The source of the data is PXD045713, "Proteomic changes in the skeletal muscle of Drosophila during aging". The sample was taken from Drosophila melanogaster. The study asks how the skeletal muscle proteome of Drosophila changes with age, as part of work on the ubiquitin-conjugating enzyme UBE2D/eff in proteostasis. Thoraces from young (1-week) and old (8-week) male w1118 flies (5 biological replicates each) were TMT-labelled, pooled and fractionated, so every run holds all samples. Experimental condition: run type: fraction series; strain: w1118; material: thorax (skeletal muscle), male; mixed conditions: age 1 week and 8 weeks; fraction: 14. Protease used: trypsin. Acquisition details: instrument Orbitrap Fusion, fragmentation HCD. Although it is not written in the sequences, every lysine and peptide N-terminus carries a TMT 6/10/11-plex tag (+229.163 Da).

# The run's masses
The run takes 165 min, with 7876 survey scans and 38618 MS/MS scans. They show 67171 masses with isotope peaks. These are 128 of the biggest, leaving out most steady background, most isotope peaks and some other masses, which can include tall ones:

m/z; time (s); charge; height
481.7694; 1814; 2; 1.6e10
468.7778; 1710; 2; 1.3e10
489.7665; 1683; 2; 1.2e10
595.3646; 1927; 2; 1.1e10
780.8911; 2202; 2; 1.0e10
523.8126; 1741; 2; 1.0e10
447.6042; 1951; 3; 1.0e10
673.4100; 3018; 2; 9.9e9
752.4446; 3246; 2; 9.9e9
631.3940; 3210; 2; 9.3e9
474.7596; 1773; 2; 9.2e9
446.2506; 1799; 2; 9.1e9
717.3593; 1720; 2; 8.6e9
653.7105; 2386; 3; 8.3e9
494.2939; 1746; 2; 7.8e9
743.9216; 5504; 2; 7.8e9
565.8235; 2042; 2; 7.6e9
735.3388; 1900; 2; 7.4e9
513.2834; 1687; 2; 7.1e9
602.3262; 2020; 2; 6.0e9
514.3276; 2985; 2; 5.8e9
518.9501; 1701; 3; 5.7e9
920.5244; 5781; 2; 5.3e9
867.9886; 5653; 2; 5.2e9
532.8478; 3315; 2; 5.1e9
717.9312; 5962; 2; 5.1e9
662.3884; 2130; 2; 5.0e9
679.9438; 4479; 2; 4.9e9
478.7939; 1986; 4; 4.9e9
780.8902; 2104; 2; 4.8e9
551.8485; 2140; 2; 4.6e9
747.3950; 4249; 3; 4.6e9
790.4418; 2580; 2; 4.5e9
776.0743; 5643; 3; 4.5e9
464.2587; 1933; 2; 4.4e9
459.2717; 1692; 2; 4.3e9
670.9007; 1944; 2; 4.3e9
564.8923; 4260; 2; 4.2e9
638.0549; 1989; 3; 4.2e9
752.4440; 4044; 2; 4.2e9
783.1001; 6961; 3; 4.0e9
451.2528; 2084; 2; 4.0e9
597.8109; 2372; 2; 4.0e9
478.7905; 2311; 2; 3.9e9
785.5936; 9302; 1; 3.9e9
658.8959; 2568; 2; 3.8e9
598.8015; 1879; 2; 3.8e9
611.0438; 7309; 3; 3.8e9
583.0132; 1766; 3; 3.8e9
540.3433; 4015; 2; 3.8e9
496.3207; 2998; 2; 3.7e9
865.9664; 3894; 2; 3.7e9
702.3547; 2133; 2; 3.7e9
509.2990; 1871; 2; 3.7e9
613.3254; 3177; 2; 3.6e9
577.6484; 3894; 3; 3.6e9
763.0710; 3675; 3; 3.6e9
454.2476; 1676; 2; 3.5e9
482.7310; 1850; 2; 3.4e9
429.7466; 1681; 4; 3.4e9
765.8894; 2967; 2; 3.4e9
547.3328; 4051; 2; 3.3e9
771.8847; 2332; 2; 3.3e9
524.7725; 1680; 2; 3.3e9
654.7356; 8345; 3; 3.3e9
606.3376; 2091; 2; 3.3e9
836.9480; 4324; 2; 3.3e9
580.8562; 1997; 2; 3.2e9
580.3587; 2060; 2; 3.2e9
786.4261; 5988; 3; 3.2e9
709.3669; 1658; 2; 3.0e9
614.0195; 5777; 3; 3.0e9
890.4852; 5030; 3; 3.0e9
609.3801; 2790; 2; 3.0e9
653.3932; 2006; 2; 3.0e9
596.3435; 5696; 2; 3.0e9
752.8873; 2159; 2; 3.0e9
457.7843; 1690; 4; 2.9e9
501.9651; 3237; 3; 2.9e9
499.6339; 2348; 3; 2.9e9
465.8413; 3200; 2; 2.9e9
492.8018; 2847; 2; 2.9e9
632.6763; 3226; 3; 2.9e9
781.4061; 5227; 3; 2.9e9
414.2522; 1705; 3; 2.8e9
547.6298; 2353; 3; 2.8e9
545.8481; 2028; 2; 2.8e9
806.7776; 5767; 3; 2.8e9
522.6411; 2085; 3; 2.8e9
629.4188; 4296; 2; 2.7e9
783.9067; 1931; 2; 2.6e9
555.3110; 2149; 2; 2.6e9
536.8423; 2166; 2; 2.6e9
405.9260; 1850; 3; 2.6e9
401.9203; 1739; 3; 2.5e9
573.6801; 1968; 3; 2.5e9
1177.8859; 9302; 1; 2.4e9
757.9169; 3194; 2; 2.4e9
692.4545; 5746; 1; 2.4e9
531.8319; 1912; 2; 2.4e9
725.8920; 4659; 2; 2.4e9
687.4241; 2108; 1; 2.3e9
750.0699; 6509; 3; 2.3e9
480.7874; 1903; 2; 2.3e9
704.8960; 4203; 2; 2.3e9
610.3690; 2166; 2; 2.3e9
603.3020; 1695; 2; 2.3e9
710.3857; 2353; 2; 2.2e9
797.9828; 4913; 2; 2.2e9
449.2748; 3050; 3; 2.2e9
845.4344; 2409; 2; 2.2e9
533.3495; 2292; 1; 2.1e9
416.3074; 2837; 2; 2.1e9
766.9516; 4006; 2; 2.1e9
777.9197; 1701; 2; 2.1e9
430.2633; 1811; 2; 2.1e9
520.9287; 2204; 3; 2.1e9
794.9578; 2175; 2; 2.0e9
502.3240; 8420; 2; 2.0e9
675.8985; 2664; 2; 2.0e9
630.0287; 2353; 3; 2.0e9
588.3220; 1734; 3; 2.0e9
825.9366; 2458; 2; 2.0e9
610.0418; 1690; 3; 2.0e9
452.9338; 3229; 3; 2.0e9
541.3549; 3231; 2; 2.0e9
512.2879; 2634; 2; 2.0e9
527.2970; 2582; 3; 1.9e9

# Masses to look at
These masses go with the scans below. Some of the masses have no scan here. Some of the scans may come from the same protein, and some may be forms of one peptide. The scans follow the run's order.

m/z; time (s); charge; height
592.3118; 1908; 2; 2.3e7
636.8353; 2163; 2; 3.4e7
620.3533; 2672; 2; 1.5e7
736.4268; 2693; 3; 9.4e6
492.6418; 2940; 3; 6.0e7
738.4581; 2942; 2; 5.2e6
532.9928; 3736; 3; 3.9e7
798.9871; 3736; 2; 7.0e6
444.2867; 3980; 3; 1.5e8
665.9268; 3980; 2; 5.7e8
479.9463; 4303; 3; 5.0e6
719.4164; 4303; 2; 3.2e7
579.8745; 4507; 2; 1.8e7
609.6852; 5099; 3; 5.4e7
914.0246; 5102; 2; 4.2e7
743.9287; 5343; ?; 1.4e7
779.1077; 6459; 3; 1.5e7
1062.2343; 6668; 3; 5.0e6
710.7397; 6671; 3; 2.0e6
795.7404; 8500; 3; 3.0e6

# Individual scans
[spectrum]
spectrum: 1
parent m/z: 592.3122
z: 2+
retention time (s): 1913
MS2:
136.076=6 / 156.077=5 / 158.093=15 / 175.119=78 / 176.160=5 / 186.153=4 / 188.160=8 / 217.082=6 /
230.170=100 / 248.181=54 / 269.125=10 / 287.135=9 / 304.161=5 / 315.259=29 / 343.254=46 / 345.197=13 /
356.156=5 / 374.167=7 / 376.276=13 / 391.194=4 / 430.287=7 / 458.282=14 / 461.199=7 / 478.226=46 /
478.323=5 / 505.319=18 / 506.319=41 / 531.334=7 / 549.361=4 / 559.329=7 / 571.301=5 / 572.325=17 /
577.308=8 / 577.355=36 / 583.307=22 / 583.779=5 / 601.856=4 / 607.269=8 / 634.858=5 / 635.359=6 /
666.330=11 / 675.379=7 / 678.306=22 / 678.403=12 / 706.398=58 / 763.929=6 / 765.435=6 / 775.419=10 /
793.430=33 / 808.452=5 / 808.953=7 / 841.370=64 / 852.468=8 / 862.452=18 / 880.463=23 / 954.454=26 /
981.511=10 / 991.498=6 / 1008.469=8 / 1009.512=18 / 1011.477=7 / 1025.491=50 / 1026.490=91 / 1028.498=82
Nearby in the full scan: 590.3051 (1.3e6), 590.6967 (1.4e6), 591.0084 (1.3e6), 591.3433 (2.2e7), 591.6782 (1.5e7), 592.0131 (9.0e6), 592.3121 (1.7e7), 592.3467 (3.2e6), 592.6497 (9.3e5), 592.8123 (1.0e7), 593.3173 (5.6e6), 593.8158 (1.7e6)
Best match: LYAESSER
Certainty: 0.99
Protein: LD35927p (Dmel\CG2258, Q9W3K6)
Assigned peaks: 136.076 = immonium Y; 158.093 = y1-NH3; 175.119 = y1; 217.082 = internal ES; 230.170 = intact tag; 287.135 = y2-NH3; 304.161 = y2; 315.259 = a1; 343.254 = b1; 374.167 = y3-NH3; 391.194 = y3; 461.199 = y4-NH3; 478.226 = y4; 478.323 = a2; 506.319 = b2; 549.361 = a3; 577.355 = b3; 583.307 = p-H2O²⁺; 607.269 = y5; 678.306 = y6; 678.403 = a4; 706.398 = b4; 765.435 = a5; 775.419 = b5-H2O; 793.430 = b5; 841.370 = y7; 852.468 = a6; 862.452 = b6-H2O; 880.463 = b6; 981.511 = a7; 991.498 = b7-H2O; 1009.512 = b7

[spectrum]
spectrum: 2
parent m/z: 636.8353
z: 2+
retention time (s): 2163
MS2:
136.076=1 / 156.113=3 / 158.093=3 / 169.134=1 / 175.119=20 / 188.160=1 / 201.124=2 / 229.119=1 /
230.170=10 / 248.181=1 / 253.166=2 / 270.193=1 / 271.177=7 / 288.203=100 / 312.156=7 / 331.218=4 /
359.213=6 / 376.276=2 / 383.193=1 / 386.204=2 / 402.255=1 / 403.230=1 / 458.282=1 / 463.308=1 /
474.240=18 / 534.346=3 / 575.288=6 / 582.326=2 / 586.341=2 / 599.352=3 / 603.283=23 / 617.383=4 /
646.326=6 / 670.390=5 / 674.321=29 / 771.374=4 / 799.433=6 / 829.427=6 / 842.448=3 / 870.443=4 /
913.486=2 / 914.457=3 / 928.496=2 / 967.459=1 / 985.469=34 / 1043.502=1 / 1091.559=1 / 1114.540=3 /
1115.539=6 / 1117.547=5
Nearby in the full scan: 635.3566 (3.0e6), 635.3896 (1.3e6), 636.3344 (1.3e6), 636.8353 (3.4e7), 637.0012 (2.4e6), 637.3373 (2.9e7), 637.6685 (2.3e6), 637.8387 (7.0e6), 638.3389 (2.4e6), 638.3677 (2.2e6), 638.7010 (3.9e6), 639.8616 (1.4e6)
Best match: EDEAPVDIR
Certainty: 0.99
Protein: Apolipoprotein lipid transfer particle (Apoltp, Q7KTG2)
Assigned peaks: 158.093 = y1-NH3; 175.119 = y1; 201.124 = internal DI-CO; 229.119 = internal DI; 230.170 = intact tag; 270.193 = y2-H2O; 271.177 = y2-NH3; 288.203 = y2; 312.156 = internal PVD; 331.218 = a1; 359.213 = b1; 383.193 = internal APVD; 386.204 = y3-NH3; 403.230 = y3; 474.240 = b2; 575.288 = a3; 582.326 = y5-NH3; 599.352 = y5; 603.283 = b3; 646.326 = a4; 670.390 = y6; 674.321 = b4; 771.374 = b5; 799.433 = y7; 842.448 = a6; 870.443 = b6; 914.457 = y8; 967.459 = b7-H2O; 985.469 = b7
Probably co-isolated: DLQQDVYHM[Oxidation]ASK, 3+, precursor 637.00. Ions: 376.276 = y1; 458.282 = b2; 463.308 = y2; 534.346 = y3; 586.341 = b3; 829.427 = b5; 928.496 = b6; 1091.559 = b7

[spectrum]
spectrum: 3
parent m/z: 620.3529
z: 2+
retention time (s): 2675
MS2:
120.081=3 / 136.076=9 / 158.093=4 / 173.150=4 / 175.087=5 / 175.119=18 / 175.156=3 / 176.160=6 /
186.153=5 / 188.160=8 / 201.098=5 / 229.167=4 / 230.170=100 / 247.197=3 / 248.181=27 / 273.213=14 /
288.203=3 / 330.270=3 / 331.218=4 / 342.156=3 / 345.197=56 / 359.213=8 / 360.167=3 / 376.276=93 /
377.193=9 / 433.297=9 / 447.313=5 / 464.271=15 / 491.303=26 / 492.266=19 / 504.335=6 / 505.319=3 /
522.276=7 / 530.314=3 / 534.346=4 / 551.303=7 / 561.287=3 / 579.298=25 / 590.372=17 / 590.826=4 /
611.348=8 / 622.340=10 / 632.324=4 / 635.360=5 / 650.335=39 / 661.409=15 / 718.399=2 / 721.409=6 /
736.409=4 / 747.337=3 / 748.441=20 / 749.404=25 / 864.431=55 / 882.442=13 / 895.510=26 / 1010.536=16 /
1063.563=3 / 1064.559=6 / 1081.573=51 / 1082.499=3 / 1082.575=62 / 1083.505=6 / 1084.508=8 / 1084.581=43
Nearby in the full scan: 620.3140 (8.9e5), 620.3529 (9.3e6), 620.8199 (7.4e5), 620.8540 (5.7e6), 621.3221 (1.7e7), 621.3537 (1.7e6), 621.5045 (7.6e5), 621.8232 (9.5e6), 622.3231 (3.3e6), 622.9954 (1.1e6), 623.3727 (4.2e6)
Best match: DFSAVDK
Certainty: 0.99
Protein: Apolipoprotein lipid transfer particle (Apoltp, Q7KTG2)
Assigned peaks: 120.081 = immonium F; 230.170 = intact tag; 345.197 = b1; 376.276 = y1; 464.271 = a2; 491.303 = y2; 492.266 = b2; 551.303 = a3; 561.287 = b3-H2O; 579.298 = b3; 590.372 = y3; 611.348 = p-H2O²⁺; 622.340 = a4; 632.324 = b4-H2O; 650.335 = b4; 661.409 = y4; 721.409 = a5; 748.441 = y5; 749.404 = b5; 864.431 = b6; 895.510 = y6

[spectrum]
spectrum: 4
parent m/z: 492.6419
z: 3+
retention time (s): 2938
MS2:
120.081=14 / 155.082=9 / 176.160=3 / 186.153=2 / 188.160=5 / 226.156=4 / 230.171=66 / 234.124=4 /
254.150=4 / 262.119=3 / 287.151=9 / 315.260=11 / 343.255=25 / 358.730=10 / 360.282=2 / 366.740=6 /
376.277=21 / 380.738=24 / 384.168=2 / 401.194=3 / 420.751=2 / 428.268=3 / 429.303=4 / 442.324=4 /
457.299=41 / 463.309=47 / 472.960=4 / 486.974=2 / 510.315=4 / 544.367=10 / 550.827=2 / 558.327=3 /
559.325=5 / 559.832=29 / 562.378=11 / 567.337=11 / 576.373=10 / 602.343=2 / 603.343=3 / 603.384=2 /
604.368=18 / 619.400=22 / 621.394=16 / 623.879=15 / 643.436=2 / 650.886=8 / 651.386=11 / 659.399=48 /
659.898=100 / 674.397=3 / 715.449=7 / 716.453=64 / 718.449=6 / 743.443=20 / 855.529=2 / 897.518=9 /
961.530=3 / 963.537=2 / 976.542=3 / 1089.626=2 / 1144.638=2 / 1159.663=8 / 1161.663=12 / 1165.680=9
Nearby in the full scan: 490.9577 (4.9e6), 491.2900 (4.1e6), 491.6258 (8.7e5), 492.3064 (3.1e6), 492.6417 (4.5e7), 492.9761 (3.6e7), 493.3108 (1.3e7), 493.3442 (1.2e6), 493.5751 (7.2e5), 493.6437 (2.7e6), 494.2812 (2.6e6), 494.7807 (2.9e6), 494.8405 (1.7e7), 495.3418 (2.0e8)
Best match: LNFRPGVSK
Certainty: 0.99
Protein: Apolipoprotein lipid transfer particle (Apoltp, Q7KTG2)
Assigned peaks: 120.081 = immonium F; 155.082 = internal PG; 230.171 = intact tag; 234.124 = internal NF-CO; 254.150 = internal PGV; 262.119 = internal NF; 315.260 = a1; 343.255 = b1; 358.730 = y5²⁺; 376.277 = y1; 380.738 = b4²⁺; 420.751 = b5-NH3²⁺; 428.268 = y6-NH3²⁺; 429.303 = a2; 457.299 = b2; 463.309 = y2; 510.315 = y7²⁺; 544.367 = y3-H2O; 550.827 = b8²⁺; 558.327 = y8-H2O²⁺; 562.378 = y3; 567.337 = y8²⁺; 576.373 = a3; 604.368 = b3; 619.400 = y4; 716.453 = y5; 743.443 = b4-NH3; 855.529 = y6-NH3; 897.518 = b6-NH3

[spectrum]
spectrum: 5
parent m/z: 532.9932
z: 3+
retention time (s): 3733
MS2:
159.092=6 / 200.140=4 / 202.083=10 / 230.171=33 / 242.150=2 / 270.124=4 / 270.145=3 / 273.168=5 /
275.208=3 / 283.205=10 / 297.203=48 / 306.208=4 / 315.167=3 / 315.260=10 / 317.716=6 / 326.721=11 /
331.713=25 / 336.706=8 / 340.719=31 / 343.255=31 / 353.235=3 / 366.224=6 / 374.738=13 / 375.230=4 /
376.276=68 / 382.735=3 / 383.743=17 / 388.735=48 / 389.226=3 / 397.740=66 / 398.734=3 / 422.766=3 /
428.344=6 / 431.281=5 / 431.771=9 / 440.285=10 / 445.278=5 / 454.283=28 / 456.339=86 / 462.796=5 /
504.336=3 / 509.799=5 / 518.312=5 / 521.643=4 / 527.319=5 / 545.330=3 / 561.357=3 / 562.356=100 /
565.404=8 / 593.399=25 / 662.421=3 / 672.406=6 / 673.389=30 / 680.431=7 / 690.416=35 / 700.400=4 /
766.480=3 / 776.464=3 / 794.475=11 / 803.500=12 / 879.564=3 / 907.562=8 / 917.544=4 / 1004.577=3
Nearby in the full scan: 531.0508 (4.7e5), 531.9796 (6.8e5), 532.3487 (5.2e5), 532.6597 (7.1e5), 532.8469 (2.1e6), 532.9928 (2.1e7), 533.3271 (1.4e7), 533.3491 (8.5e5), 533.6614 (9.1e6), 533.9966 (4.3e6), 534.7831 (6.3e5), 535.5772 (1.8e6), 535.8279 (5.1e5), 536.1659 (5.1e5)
Best match: IIHSNLQWK
Certainty: 0.99
Protein: Apolipoprotein lipid transfer particle (Apoltp, Q7KTG2)
Assigned peaks: 159.092 = immonium W; 202.083 = internal SN; 230.171 = intact tag; 242.150 = internal LQ; 273.168 = y2-NH3²⁺; 297.203 = b3²⁺; 315.167 = internal SNL; 315.260 = a1; 331.713 = b4-H2O²⁺; 340.719 = b4²⁺; 343.255 = b1; 376.276 = y1; 388.735 = b5-H2O²⁺; 389.226 = b5-NH3²⁺; 397.740 = b5²⁺; 428.344 = a2; 445.278 = b6-H2O²⁺; 454.283 = b6²⁺; 456.339 = b2; 509.799 = b7-NH3²⁺; 518.312 = b7²⁺; 527.319 = p-NH3³⁺; 545.330 = y2-NH3; 562.356 = y2; 565.404 = a3; 593.399 = b3; 662.421 = b4-H2O; 672.406 = y3-H2O; 673.389 = y3-NH3; 680.431 = b4; 690.416 = y3; 766.480 = a5; 776.464 = b5-H2O; 794.475 = b5; 803.500 = y4; 879.564 = a6; 907.562 = b6; 917.544 = y5; 1004.577 = y6

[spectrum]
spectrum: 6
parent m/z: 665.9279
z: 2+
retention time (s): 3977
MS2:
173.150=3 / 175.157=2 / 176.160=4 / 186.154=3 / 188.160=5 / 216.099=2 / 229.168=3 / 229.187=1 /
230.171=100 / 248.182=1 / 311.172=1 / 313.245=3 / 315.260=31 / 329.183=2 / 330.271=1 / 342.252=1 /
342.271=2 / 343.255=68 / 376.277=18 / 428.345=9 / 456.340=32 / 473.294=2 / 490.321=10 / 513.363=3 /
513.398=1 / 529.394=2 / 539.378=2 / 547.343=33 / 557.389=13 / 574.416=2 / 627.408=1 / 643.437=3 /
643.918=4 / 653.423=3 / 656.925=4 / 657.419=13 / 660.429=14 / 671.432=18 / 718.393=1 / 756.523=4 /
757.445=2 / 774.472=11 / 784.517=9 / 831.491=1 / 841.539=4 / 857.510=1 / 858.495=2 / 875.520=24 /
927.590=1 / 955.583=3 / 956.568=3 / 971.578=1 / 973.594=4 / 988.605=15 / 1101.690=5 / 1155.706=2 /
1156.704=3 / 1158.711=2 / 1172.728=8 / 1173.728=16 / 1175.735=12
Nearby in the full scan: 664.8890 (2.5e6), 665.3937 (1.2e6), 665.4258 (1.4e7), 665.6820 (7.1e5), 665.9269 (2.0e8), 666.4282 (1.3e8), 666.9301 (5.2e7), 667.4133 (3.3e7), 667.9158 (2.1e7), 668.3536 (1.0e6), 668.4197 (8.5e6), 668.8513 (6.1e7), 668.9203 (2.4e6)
Best match: LITNLGNK
Certainty: 0.99
Protein: Proteasome subunit alpha type-1 (Prosalpha6, P12881)
Assigned peaks: 216.099 = internal TN; 230.171 = intact tag; 311.172 = internal ITN-H2O; 315.260 = a1; 329.183 = internal ITN; 343.255 = b1; 376.277 = y1; 428.345 = a2; 456.340 = b2; 473.294 = y2-NH3; 490.321 = y2; 529.394 = a3; 539.378 = b3-H2O; 547.343 = y3; 557.389 = b3; 643.437 = a4; 653.423 = b4-H2O; 656.925 = p-H2O²⁺; 657.419 = p-NH3²⁺; 660.429 = y4; 671.432 = b4; 756.523 = a5; 757.445 = y5-NH3; 774.472 = y5; 784.517 = b5; 841.539 = b6; 857.510 = y6-H2O; 858.495 = y6-NH3; 875.520 = y6; 927.590 = a7; 955.583 = b7; 971.578 = y7-NH3; 988.605 = y7

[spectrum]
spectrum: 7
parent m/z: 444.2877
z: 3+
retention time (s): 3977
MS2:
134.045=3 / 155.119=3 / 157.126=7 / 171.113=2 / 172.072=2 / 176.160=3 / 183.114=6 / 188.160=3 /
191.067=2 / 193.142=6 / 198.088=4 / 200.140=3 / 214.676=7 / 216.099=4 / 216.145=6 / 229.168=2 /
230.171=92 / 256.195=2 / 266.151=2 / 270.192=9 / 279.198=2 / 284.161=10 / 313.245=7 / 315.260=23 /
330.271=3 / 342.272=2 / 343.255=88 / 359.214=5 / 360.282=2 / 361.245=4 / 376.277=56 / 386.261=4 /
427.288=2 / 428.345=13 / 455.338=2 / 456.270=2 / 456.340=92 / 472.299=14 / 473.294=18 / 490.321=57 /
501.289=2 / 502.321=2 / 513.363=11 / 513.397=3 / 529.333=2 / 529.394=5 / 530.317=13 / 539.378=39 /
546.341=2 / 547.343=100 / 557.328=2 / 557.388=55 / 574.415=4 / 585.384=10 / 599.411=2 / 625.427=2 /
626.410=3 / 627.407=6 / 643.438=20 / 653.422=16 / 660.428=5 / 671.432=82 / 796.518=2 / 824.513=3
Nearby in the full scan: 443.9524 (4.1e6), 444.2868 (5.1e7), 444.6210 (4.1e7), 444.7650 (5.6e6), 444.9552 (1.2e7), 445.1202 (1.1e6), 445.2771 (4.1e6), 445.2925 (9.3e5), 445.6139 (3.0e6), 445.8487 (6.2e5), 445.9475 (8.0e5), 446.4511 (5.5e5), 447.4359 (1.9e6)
The same neutral mass as scan 6, at another charge and at about the same time. Shared peaks include scan 6's b1, b2, b3, b4, y1, y2, y3 and y4.
Best match: LITNLGNK
Certainty: 0.99
Protein: Proteasome subunit alpha type-1 (Prosalpha6, P12881)
Assigned peaks: 171.113 = internal LG; 172.072 = internal GN; 198.088 = internal TN-H2O; 216.099 = internal TN; 230.171 = intact tag; 315.260 = a1; 343.255 = b1; 376.277 = y1; 428.345 = a2; 456.340 = b2; 473.294 = y2-NH3; 490.321 = y2; 529.333 = y3-H2O; 529.394 = a3; 530.317 = y3-NH3; 539.378 = b3-H2O; 547.343 = y3; 557.388 = b3; 643.438 = a4; 653.422 = b4-H2O; 660.428 = y4; 671.432 = b4; 824.513 = b6-NH3

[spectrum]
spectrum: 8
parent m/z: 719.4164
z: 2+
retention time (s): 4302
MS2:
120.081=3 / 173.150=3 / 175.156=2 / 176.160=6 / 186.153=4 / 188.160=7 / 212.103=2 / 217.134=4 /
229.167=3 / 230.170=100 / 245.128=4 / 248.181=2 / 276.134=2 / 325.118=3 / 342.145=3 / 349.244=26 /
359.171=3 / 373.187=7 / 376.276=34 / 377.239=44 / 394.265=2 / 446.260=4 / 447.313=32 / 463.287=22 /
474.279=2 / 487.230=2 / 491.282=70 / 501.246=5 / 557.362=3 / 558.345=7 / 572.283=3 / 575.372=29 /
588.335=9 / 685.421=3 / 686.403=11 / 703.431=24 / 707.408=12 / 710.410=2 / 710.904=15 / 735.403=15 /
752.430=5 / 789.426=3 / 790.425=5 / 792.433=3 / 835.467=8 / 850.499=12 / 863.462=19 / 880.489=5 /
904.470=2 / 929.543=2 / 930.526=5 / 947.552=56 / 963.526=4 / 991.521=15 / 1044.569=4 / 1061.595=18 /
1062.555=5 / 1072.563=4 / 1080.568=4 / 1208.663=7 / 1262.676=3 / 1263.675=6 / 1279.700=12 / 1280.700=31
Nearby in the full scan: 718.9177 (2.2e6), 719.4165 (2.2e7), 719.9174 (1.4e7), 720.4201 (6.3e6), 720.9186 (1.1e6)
Best match: FNPFQQAK
Certainty: 0.99
Protein: Apolipoprotein lipid transfer particle (Apoltp, Q7KTG2)
Assigned peaks: 120.081 = immonium F; 212.103 = internal NP; 217.134 = internal PF-CO; 230.170 = intact tag; 245.128 = internal PF; 276.134 = internal FQ; 349.244 = a1; 359.171 = internal NPF; 373.187 = internal PFQ; 376.276 = y1; 377.239 = b1; 447.313 = y2; 463.287 = a2; 474.279 = y6²⁺; 487.230 = internal NPFQ; 491.282 = b2; 501.246 = internal PFQQ; 557.362 = y3-H2O; 558.345 = y3-NH3; 572.283 = internal PFQQA; 575.372 = y3; 588.335 = b3; 685.421 = y4-H2O; 686.403 = y4-NH3; 703.431 = y4; 707.408 = a4; 710.410 = p-H2O²⁺; 710.904 = p-NH3²⁺; 735.403 = b4; 835.467 = a5; 850.499 = y5; 863.462 = b5; 930.526 = y6-NH3; 947.552 = y6; 963.526 = a6; 991.521 = b6; 1044.569 = y7-NH3; 1061.595 = y7; 1062.555 = b7

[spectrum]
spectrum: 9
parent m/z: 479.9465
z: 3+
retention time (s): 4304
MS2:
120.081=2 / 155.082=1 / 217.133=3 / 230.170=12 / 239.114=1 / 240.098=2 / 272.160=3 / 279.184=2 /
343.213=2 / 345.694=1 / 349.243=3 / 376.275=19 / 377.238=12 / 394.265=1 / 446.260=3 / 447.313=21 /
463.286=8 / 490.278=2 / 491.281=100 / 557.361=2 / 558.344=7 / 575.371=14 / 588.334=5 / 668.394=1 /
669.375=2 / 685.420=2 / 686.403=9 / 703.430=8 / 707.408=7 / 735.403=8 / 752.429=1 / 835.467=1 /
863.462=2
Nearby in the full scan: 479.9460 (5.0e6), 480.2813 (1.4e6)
The same neutral mass as scan 8, at another charge and at about the same time. The peaks in common include that scan's b2, b3, b4, b5, y1, y2, y3 and y4.
Best match: FNPFQQAK
Certainty: 0.99
Protein: Apolipoprotein lipid transfer particle (Apoltp, Q7KTG2)
Assigned peaks: 120.081 = immonium F; 230.170 = intact tag; 349.243 = a1; 376.275 = y1; 377.238 = b1; 447.313 = y2; 463.286 = a2; 491.281 = b2; 557.361 = y3-H2O; 558.344 = y3-NH3; 575.371 = y3; 588.334 = b3; 685.420 = y4-H2O; 686.403 = y4-NH3; 703.430 = y4; 707.408 = a4; 735.403 = b4; 835.467 = a5; 863.462 = b5

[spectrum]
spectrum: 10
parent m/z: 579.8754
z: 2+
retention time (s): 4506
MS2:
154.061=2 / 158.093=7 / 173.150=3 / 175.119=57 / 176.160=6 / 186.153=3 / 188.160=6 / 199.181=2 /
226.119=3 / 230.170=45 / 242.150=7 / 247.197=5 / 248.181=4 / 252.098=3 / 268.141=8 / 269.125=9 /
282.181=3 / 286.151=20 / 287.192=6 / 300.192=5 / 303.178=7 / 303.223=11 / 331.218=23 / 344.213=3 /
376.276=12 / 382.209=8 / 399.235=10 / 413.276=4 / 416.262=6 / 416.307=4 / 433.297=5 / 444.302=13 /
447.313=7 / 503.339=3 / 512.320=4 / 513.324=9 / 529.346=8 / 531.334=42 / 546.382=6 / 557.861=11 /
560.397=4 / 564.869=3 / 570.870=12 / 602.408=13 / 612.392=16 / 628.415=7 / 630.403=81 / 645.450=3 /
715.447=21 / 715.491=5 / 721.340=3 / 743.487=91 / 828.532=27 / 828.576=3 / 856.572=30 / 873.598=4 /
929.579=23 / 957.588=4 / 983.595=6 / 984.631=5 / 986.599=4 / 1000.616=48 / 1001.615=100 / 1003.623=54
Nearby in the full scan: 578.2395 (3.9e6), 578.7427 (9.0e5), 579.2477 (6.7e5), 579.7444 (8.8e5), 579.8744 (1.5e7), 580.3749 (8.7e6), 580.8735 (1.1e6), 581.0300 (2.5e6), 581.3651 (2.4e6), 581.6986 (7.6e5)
Best match: TLSVLLQR
Certainty: 0.99
Protein: Apolipoprotein lipid transfer particle (Apoltp, Q7KTG2)
Assigned peaks: 158.093 = y1-NH3; 175.119 = y1; 230.170 = intact tag; 242.150 = internal LQ; 282.181 = internal LSV-H2O; 286.151 = y2-NH3; 300.192 = internal LSV; 303.178 = y2; 303.223 = a1; 331.218 = b1; 399.235 = y3-NH3; 413.276 = internal LSVL; 416.262 = y3; 416.307 = a2; 444.302 = b2; 503.339 = a3; 512.320 = y4-NH3; 513.324 = b3-H2O; 529.346 = y4; 531.334 = b3; 570.870 = p-H2O²⁺; 602.408 = a4; 612.392 = b4-H2O; 628.415 = y5; 630.403 = b4; 715.447 = y6; 715.491 = a5; 743.487 = b5; 828.532 = y7; 828.576 = a6; 856.572 = b6; 984.631 = b7

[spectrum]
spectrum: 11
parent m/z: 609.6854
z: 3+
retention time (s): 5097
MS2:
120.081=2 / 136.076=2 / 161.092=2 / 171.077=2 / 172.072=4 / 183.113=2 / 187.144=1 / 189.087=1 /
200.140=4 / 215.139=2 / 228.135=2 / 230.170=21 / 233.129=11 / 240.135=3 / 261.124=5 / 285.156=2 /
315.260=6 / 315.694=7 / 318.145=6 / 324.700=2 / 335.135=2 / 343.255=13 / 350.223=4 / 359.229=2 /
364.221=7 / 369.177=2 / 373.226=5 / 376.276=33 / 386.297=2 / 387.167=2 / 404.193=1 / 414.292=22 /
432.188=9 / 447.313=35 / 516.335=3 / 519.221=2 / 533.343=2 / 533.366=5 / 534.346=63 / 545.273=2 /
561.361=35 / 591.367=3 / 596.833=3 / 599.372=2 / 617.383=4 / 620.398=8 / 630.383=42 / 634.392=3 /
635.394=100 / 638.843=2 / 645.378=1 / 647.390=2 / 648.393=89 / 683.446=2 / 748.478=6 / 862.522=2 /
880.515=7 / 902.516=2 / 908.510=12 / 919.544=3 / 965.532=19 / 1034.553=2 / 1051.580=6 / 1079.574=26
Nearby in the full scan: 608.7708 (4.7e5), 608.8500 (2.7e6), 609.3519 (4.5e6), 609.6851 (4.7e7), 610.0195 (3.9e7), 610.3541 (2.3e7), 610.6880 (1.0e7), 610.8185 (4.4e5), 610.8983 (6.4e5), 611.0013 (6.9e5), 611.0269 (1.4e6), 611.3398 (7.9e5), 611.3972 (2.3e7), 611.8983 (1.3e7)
Best match: IAFSPYGNITSAK
Certainty: 0.99
Protein: Polyadenylate-binding protein (pAbp, P21187)
Assigned peaks: 120.081 = immonium F; 136.076 = immonium Y; 161.092 = internal TS-CO; 171.077 = internal TS-H2O; 172.072 = internal GN; 187.144 = internal IT-CO; 189.087 = internal TS; 200.140 = internal NI-CO; 215.139 = internal IT; 228.135 = internal NI; 230.170 = intact tag; 233.129 = internal PY-CO; 261.124 = internal PY; 285.156 = internal GNI; 315.260 = a1; 318.145 = internal PYG; 335.135 = internal YGN; 343.255 = b1; 376.276 = y1; 386.297 = a2; 414.292 = b2; 432.188 = internal PYGN; 447.313 = y2; 516.335 = y3-H2O; 533.366 = a3; 534.346 = y3; 545.273 = internal PYGNI; 561.361 = b3; 617.383 = y4-H2O; 620.398 = a4; 630.383 = b4-H2O; 635.394 = y4; 648.393 = b4; 748.478 = y5; 862.522 = y6; 880.515 = a6; 902.516 = y7-NH3; 908.510 = b6; 919.544 = y7; 965.532 = b7; 1051.580 = a8; 1079.574 = b8

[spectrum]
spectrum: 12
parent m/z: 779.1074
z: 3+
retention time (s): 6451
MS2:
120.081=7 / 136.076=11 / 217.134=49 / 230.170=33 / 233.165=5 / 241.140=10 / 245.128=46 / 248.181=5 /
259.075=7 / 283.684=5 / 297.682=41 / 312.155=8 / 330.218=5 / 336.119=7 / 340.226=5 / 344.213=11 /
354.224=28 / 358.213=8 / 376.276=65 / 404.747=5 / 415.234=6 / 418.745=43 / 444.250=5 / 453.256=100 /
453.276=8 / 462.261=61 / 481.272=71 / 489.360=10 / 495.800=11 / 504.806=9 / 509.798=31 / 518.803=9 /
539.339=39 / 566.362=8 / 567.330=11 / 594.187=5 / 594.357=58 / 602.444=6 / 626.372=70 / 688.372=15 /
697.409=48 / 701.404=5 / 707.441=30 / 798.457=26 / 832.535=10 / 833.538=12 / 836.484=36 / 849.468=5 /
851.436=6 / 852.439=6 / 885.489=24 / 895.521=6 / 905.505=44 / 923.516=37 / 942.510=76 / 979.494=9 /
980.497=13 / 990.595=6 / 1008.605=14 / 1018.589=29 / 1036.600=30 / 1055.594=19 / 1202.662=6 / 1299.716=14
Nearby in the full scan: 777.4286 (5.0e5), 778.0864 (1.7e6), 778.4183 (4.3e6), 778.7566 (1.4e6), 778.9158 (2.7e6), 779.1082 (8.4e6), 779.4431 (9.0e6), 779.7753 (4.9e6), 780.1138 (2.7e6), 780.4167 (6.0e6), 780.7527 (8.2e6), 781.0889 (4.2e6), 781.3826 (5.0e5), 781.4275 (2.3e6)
Best match: NHLLESLPFIGSTASYK
Certainty: 0.99
Protein: Apolipoprotein lipid transfer particle (Apoltp, Q7KTG2)
Assigned peaks: 120.081 = immonium F; 136.076 = immonium Y; 217.134 = internal PF-CO; 230.170 = intact tag; 241.140 = b2²⁺; 245.128 = internal PF; 297.682 = b3²⁺; 344.213 = b1; 354.224 = b4²⁺; 358.213 = internal LPF; 376.276 = y1; 415.234 = internal PFIG; 418.745 = b5²⁺; 453.256 = b6-H2O²⁺; 453.276 = a2; 462.261 = b6²⁺; 481.272 = b2; 509.798 = b7-H2O²⁺; 518.803 = b7²⁺; 539.339 = y2; 566.362 = a3; 567.330 = b8²⁺; 594.357 = b3; 626.372 = y3; 697.409 = y4; 707.441 = b4; 798.457 = y5; 836.484 = b5; 885.489 = y6; 895.521 = a6; 905.505 = b6-H2O; 923.516 = b6; 942.510 = y7; 1008.605 = a7; 1018.589 = b7-H2O; 1036.600 = b7; 1055.594 = y8; 1202.662 = y9; 1299.716 = y10

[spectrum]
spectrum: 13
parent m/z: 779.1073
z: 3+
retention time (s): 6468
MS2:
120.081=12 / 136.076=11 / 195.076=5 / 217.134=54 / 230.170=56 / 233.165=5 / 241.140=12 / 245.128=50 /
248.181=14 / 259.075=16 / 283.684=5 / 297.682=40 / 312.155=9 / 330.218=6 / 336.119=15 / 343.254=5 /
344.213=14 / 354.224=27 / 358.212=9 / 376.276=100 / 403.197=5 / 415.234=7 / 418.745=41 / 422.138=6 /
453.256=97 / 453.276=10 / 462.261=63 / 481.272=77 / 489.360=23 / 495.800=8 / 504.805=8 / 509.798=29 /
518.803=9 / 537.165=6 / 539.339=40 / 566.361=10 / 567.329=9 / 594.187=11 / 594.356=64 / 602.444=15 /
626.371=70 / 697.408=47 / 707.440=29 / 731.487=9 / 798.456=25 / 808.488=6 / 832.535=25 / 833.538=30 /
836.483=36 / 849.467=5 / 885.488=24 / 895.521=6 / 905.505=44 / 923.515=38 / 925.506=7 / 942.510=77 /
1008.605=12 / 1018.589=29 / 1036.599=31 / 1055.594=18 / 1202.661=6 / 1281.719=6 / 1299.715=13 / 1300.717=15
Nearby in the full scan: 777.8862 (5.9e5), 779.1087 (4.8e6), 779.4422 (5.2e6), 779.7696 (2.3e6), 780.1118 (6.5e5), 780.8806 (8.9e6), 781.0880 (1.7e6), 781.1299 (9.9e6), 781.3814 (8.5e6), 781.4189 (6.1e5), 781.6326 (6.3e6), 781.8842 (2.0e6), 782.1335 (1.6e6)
The same precursor as scan 12 and at about the same time. Shared peaks include that scan's y3, y4, y5, y6, y7, y8, y9 and y10.
Best match: NHLLESLPFIGSTASYK
Certainty: 0.99
Protein: Apolipoprotein lipid transfer particle (Apoltp, Q7KTG2)
Assigned peaks: 120.081 = immonium F; 136.076 = immonium Y; 217.134 = internal PF-CO; 230.170 = intact tag; 241.140 = b2²⁺; 245.128 = internal PF; 297.682 = b3²⁺; 344.213 = b1; 354.224 = b4²⁺; 358.212 = internal LPF; 376.276 = y1; 415.234 = internal PFIG; 418.745 = b5²⁺; 453.256 = b6-H2O²⁺; 453.276 = a2; 462.261 = b6²⁺; 481.272 = b2; 509.798 = b7-H2O²⁺; 518.803 = b7²⁺; 539.339 = y2; 566.361 = a3; 567.329 = b8²⁺; 594.356 = b3; 626.371 = y3; 697.408 = y4; 707.440 = b4; 798.456 = y5; 808.488 = a5; 836.483 = b5; 885.488 = y6; 895.521 = a6; 905.505 = b6-H2O; 923.515 = b6; 942.510 = y7; 1008.605 = a7; 1018.589 = b7-H2O; 1036.599 = b7; 1055.594 = y8; 1202.661 = y9; 1299.715 = y10; 1300.717 = y10 13C

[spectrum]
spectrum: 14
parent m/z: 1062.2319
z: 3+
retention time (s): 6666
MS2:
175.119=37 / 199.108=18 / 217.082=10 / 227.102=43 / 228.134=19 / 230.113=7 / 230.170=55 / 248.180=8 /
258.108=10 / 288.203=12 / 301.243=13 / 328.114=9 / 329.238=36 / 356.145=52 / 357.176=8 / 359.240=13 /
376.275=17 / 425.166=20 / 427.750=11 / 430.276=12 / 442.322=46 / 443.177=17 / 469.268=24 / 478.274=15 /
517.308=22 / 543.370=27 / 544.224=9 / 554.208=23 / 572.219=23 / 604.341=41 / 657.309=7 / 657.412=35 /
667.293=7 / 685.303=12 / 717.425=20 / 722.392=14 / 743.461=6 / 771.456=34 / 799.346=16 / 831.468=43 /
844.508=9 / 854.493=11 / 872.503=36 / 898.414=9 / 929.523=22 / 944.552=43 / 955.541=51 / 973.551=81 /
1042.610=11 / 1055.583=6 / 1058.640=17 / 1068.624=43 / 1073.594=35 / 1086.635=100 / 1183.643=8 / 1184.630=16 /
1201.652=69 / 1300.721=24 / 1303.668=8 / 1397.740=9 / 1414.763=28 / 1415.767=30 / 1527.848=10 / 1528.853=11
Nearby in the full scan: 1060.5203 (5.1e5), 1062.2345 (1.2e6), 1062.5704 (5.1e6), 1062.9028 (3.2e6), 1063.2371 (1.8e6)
Best match: VITNNTTLPEESELNVQELNLSSAALR
Certainty: 0.99
Protein: NADH dehydrogenase [ubiquinone] 1 alpha subcomplex subunit 8 (CG3683-RA, B3DML8)
Assigned peaks: 175.119 = y1; 199.108 = internal PE-CO; 217.082 = internal ES; 227.102 = internal PE; 228.134 = internal LN; 230.113 = internal SAA; 230.170 = intact tag; 258.108 = internal QE; 288.203 = y2; 301.243 = a1; 329.238 = b1; 356.145 = internal PEE; 357.176 = internal ELN; 359.240 = y3; 430.276 = y4; 442.322 = b2; 443.177 = internal PEES; 517.308 = y5; 543.370 = b3; 572.219 = internal PEESE; 604.341 = y6; 657.412 = b4; 685.303 = internal PEESEL; 717.425 = y7; 743.461 = a5; 771.456 = b5; 831.468 = y8; 844.508 = a6; 854.493 = b6-H2O; 872.503 = b6; 944.552 = y9; 955.541 = b7-H2O; 973.551 = b7; 1055.583 = y10-H2O; 1058.640 = a8; 1068.624 = b8-H2O; 1073.594 = y10; 1086.635 = b8; 1183.643 = y11-H2O; 1184.630 = y11-NH3; 1201.652 = y11; 1300.721 = y12; 1397.740 = y13-NH3; 1414.763 = y13; 1415.767 = y13 13C; 1527.848 = y14; 1528.853 = y14 13C

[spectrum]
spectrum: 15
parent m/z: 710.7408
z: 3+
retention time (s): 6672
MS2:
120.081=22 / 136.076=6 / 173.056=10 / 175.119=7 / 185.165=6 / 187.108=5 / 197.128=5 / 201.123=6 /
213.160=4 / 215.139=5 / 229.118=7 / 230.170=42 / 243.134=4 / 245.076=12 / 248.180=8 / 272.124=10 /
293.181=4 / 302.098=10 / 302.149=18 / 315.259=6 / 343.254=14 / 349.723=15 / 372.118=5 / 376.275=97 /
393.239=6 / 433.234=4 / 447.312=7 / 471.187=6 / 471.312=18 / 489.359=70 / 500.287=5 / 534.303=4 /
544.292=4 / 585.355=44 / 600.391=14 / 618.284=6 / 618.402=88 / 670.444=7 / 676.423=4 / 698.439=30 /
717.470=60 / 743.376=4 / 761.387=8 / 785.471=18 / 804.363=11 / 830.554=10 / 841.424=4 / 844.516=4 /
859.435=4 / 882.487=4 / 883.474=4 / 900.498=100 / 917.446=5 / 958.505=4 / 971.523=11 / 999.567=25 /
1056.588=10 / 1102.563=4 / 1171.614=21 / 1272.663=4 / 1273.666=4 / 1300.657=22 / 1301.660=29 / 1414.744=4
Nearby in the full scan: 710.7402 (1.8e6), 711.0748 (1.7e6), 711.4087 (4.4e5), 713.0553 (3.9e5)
Best match: IQNLSDVGDELVEIK
Certainty: 0.99
Protein: Uncharacterized protein, isoform F (Dmel\CG7255, Q2PDY3)
Assigned peaks: 173.056 = internal GD; 185.165 = internal LV-CO; 201.123 = internal LS; 213.160 = internal LV; 215.139 = internal EL-CO; 229.118 = internal VE; 230.170 = intact tag; 243.134 = internal EL; 245.076 = internal DE; 272.124 = internal DVG; 302.098 = internal GDE; 315.259 = a1; 343.254 = b1; 376.275 = y1; 471.312 = b2; 489.359 = y2; 585.355 = b3; 600.391 = y3-H2O; 618.402 = y3; 670.444 = a4; 698.439 = b4; 717.470 = y4; 785.471 = b5; 830.554 = y5; 882.487 = b6-H2O; 883.474 = b6-NH3; 900.498 = b6; 999.567 = b7; 1056.588 = b8; 1171.614 = b9; 1272.663 = a10; 1273.666 = a10 13C; 1300.657 = b10; 1301.660 = b10 13C

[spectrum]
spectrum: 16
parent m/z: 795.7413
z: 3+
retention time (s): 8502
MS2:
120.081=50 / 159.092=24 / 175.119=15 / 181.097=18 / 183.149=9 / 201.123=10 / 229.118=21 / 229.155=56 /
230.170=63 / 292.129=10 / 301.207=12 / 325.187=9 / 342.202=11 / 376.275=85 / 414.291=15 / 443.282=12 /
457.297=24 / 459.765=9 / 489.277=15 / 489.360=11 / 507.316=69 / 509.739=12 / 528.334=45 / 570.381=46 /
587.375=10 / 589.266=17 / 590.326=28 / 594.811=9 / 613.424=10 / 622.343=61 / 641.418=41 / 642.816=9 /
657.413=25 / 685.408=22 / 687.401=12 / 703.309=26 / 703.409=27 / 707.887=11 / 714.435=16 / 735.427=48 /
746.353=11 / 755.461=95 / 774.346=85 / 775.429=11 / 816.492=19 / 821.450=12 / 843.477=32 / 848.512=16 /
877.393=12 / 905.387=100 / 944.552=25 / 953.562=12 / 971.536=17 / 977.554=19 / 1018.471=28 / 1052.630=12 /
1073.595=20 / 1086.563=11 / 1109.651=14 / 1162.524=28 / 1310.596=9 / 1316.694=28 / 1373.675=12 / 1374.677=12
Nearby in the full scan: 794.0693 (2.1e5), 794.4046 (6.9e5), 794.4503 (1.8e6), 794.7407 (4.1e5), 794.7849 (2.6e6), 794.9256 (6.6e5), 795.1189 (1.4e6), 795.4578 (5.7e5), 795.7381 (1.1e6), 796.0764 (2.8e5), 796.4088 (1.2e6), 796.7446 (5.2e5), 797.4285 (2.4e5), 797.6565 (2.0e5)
Best match: EDDNAMISGFVEIIDMK
Certainty: 0.99
Protein: RE39480p (CG12926, Q8SXZ7)
Assigned peaks: 120.081 = immonium F; 230.170 = intact tag; 292.129 = internal SGF; 342.202 = internal VEI; 376.275 = y1; 489.277 = y6²⁺; 507.316 = y2; 589.266 = b3; 622.343 = y3; 703.309 = b4; 735.427 = y4; 746.353 = a5; 774.346 = b5; 848.512 = y5; 877.393 = a6; 905.387 = b6; 977.554 = y6; 1018.471 = b7; 1162.524 = b9

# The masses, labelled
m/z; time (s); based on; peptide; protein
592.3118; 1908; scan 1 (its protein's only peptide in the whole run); LYAESSER; LD35927p (Q9W3K6) (rests on one peptide)
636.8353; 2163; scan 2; EDEAPVDIR; Apoltp
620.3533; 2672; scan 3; DFSAVDK; Apoltp
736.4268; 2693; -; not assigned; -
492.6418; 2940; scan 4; LNFRPGVSK; Apoltp
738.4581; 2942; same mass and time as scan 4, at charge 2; LNFRPGVSK; Apoltp
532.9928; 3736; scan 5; IIHSNLQWK; Apoltp
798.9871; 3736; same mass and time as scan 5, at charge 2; IIHSNLQWK; Apoltp
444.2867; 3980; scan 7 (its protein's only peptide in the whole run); LITNLGNK; Prosalpha6 (rests on one peptide)
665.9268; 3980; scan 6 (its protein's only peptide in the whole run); LITNLGNK; Prosalpha6 (rests on one peptide)
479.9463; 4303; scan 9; FNPFQQAK; Apoltp
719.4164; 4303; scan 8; FNPFQQAK; Apoltp
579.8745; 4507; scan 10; TLSVLLQR; Apoltp
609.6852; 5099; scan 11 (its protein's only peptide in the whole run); IAFSPYGNITSAK; pAbp (rests on one peptide)
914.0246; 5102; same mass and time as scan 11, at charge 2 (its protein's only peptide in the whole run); IAFSPYGNITSAK; pAbp (rests on one peptide)
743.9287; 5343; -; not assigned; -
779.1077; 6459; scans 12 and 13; NHLLESLPFIGSTASYK; Apoltp
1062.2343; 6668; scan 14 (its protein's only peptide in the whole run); VITNNTTLPEESELNVQELNLSSAALR; NADH dehydrogenase [ubiquinone] 1 alpha subcomplex subunit 8 (B3DML8) (rests on one peptide)
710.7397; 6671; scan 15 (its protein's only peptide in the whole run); IQNLSDVGDELVEIK; Uncharacterized protein, isoform F (Q2PDY3) (rests on one peptide)
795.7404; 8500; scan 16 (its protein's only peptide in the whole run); EDDNAMISGFVEIIDMK; RE39480p (Q8SXZ7) (rests on one peptide)

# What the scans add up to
- Scans 2, 3, 4, 5, 8, 9, 10, 12 and 13: 7 peptides of Apolipoprotein lipid transfer particle (Apoltp, Q7KTG2). These scans cover residues 388-395, 405-421, 552-560, 870-877, 2241-2247, 3038-3046 and 4142-4150 of its 4333 residues.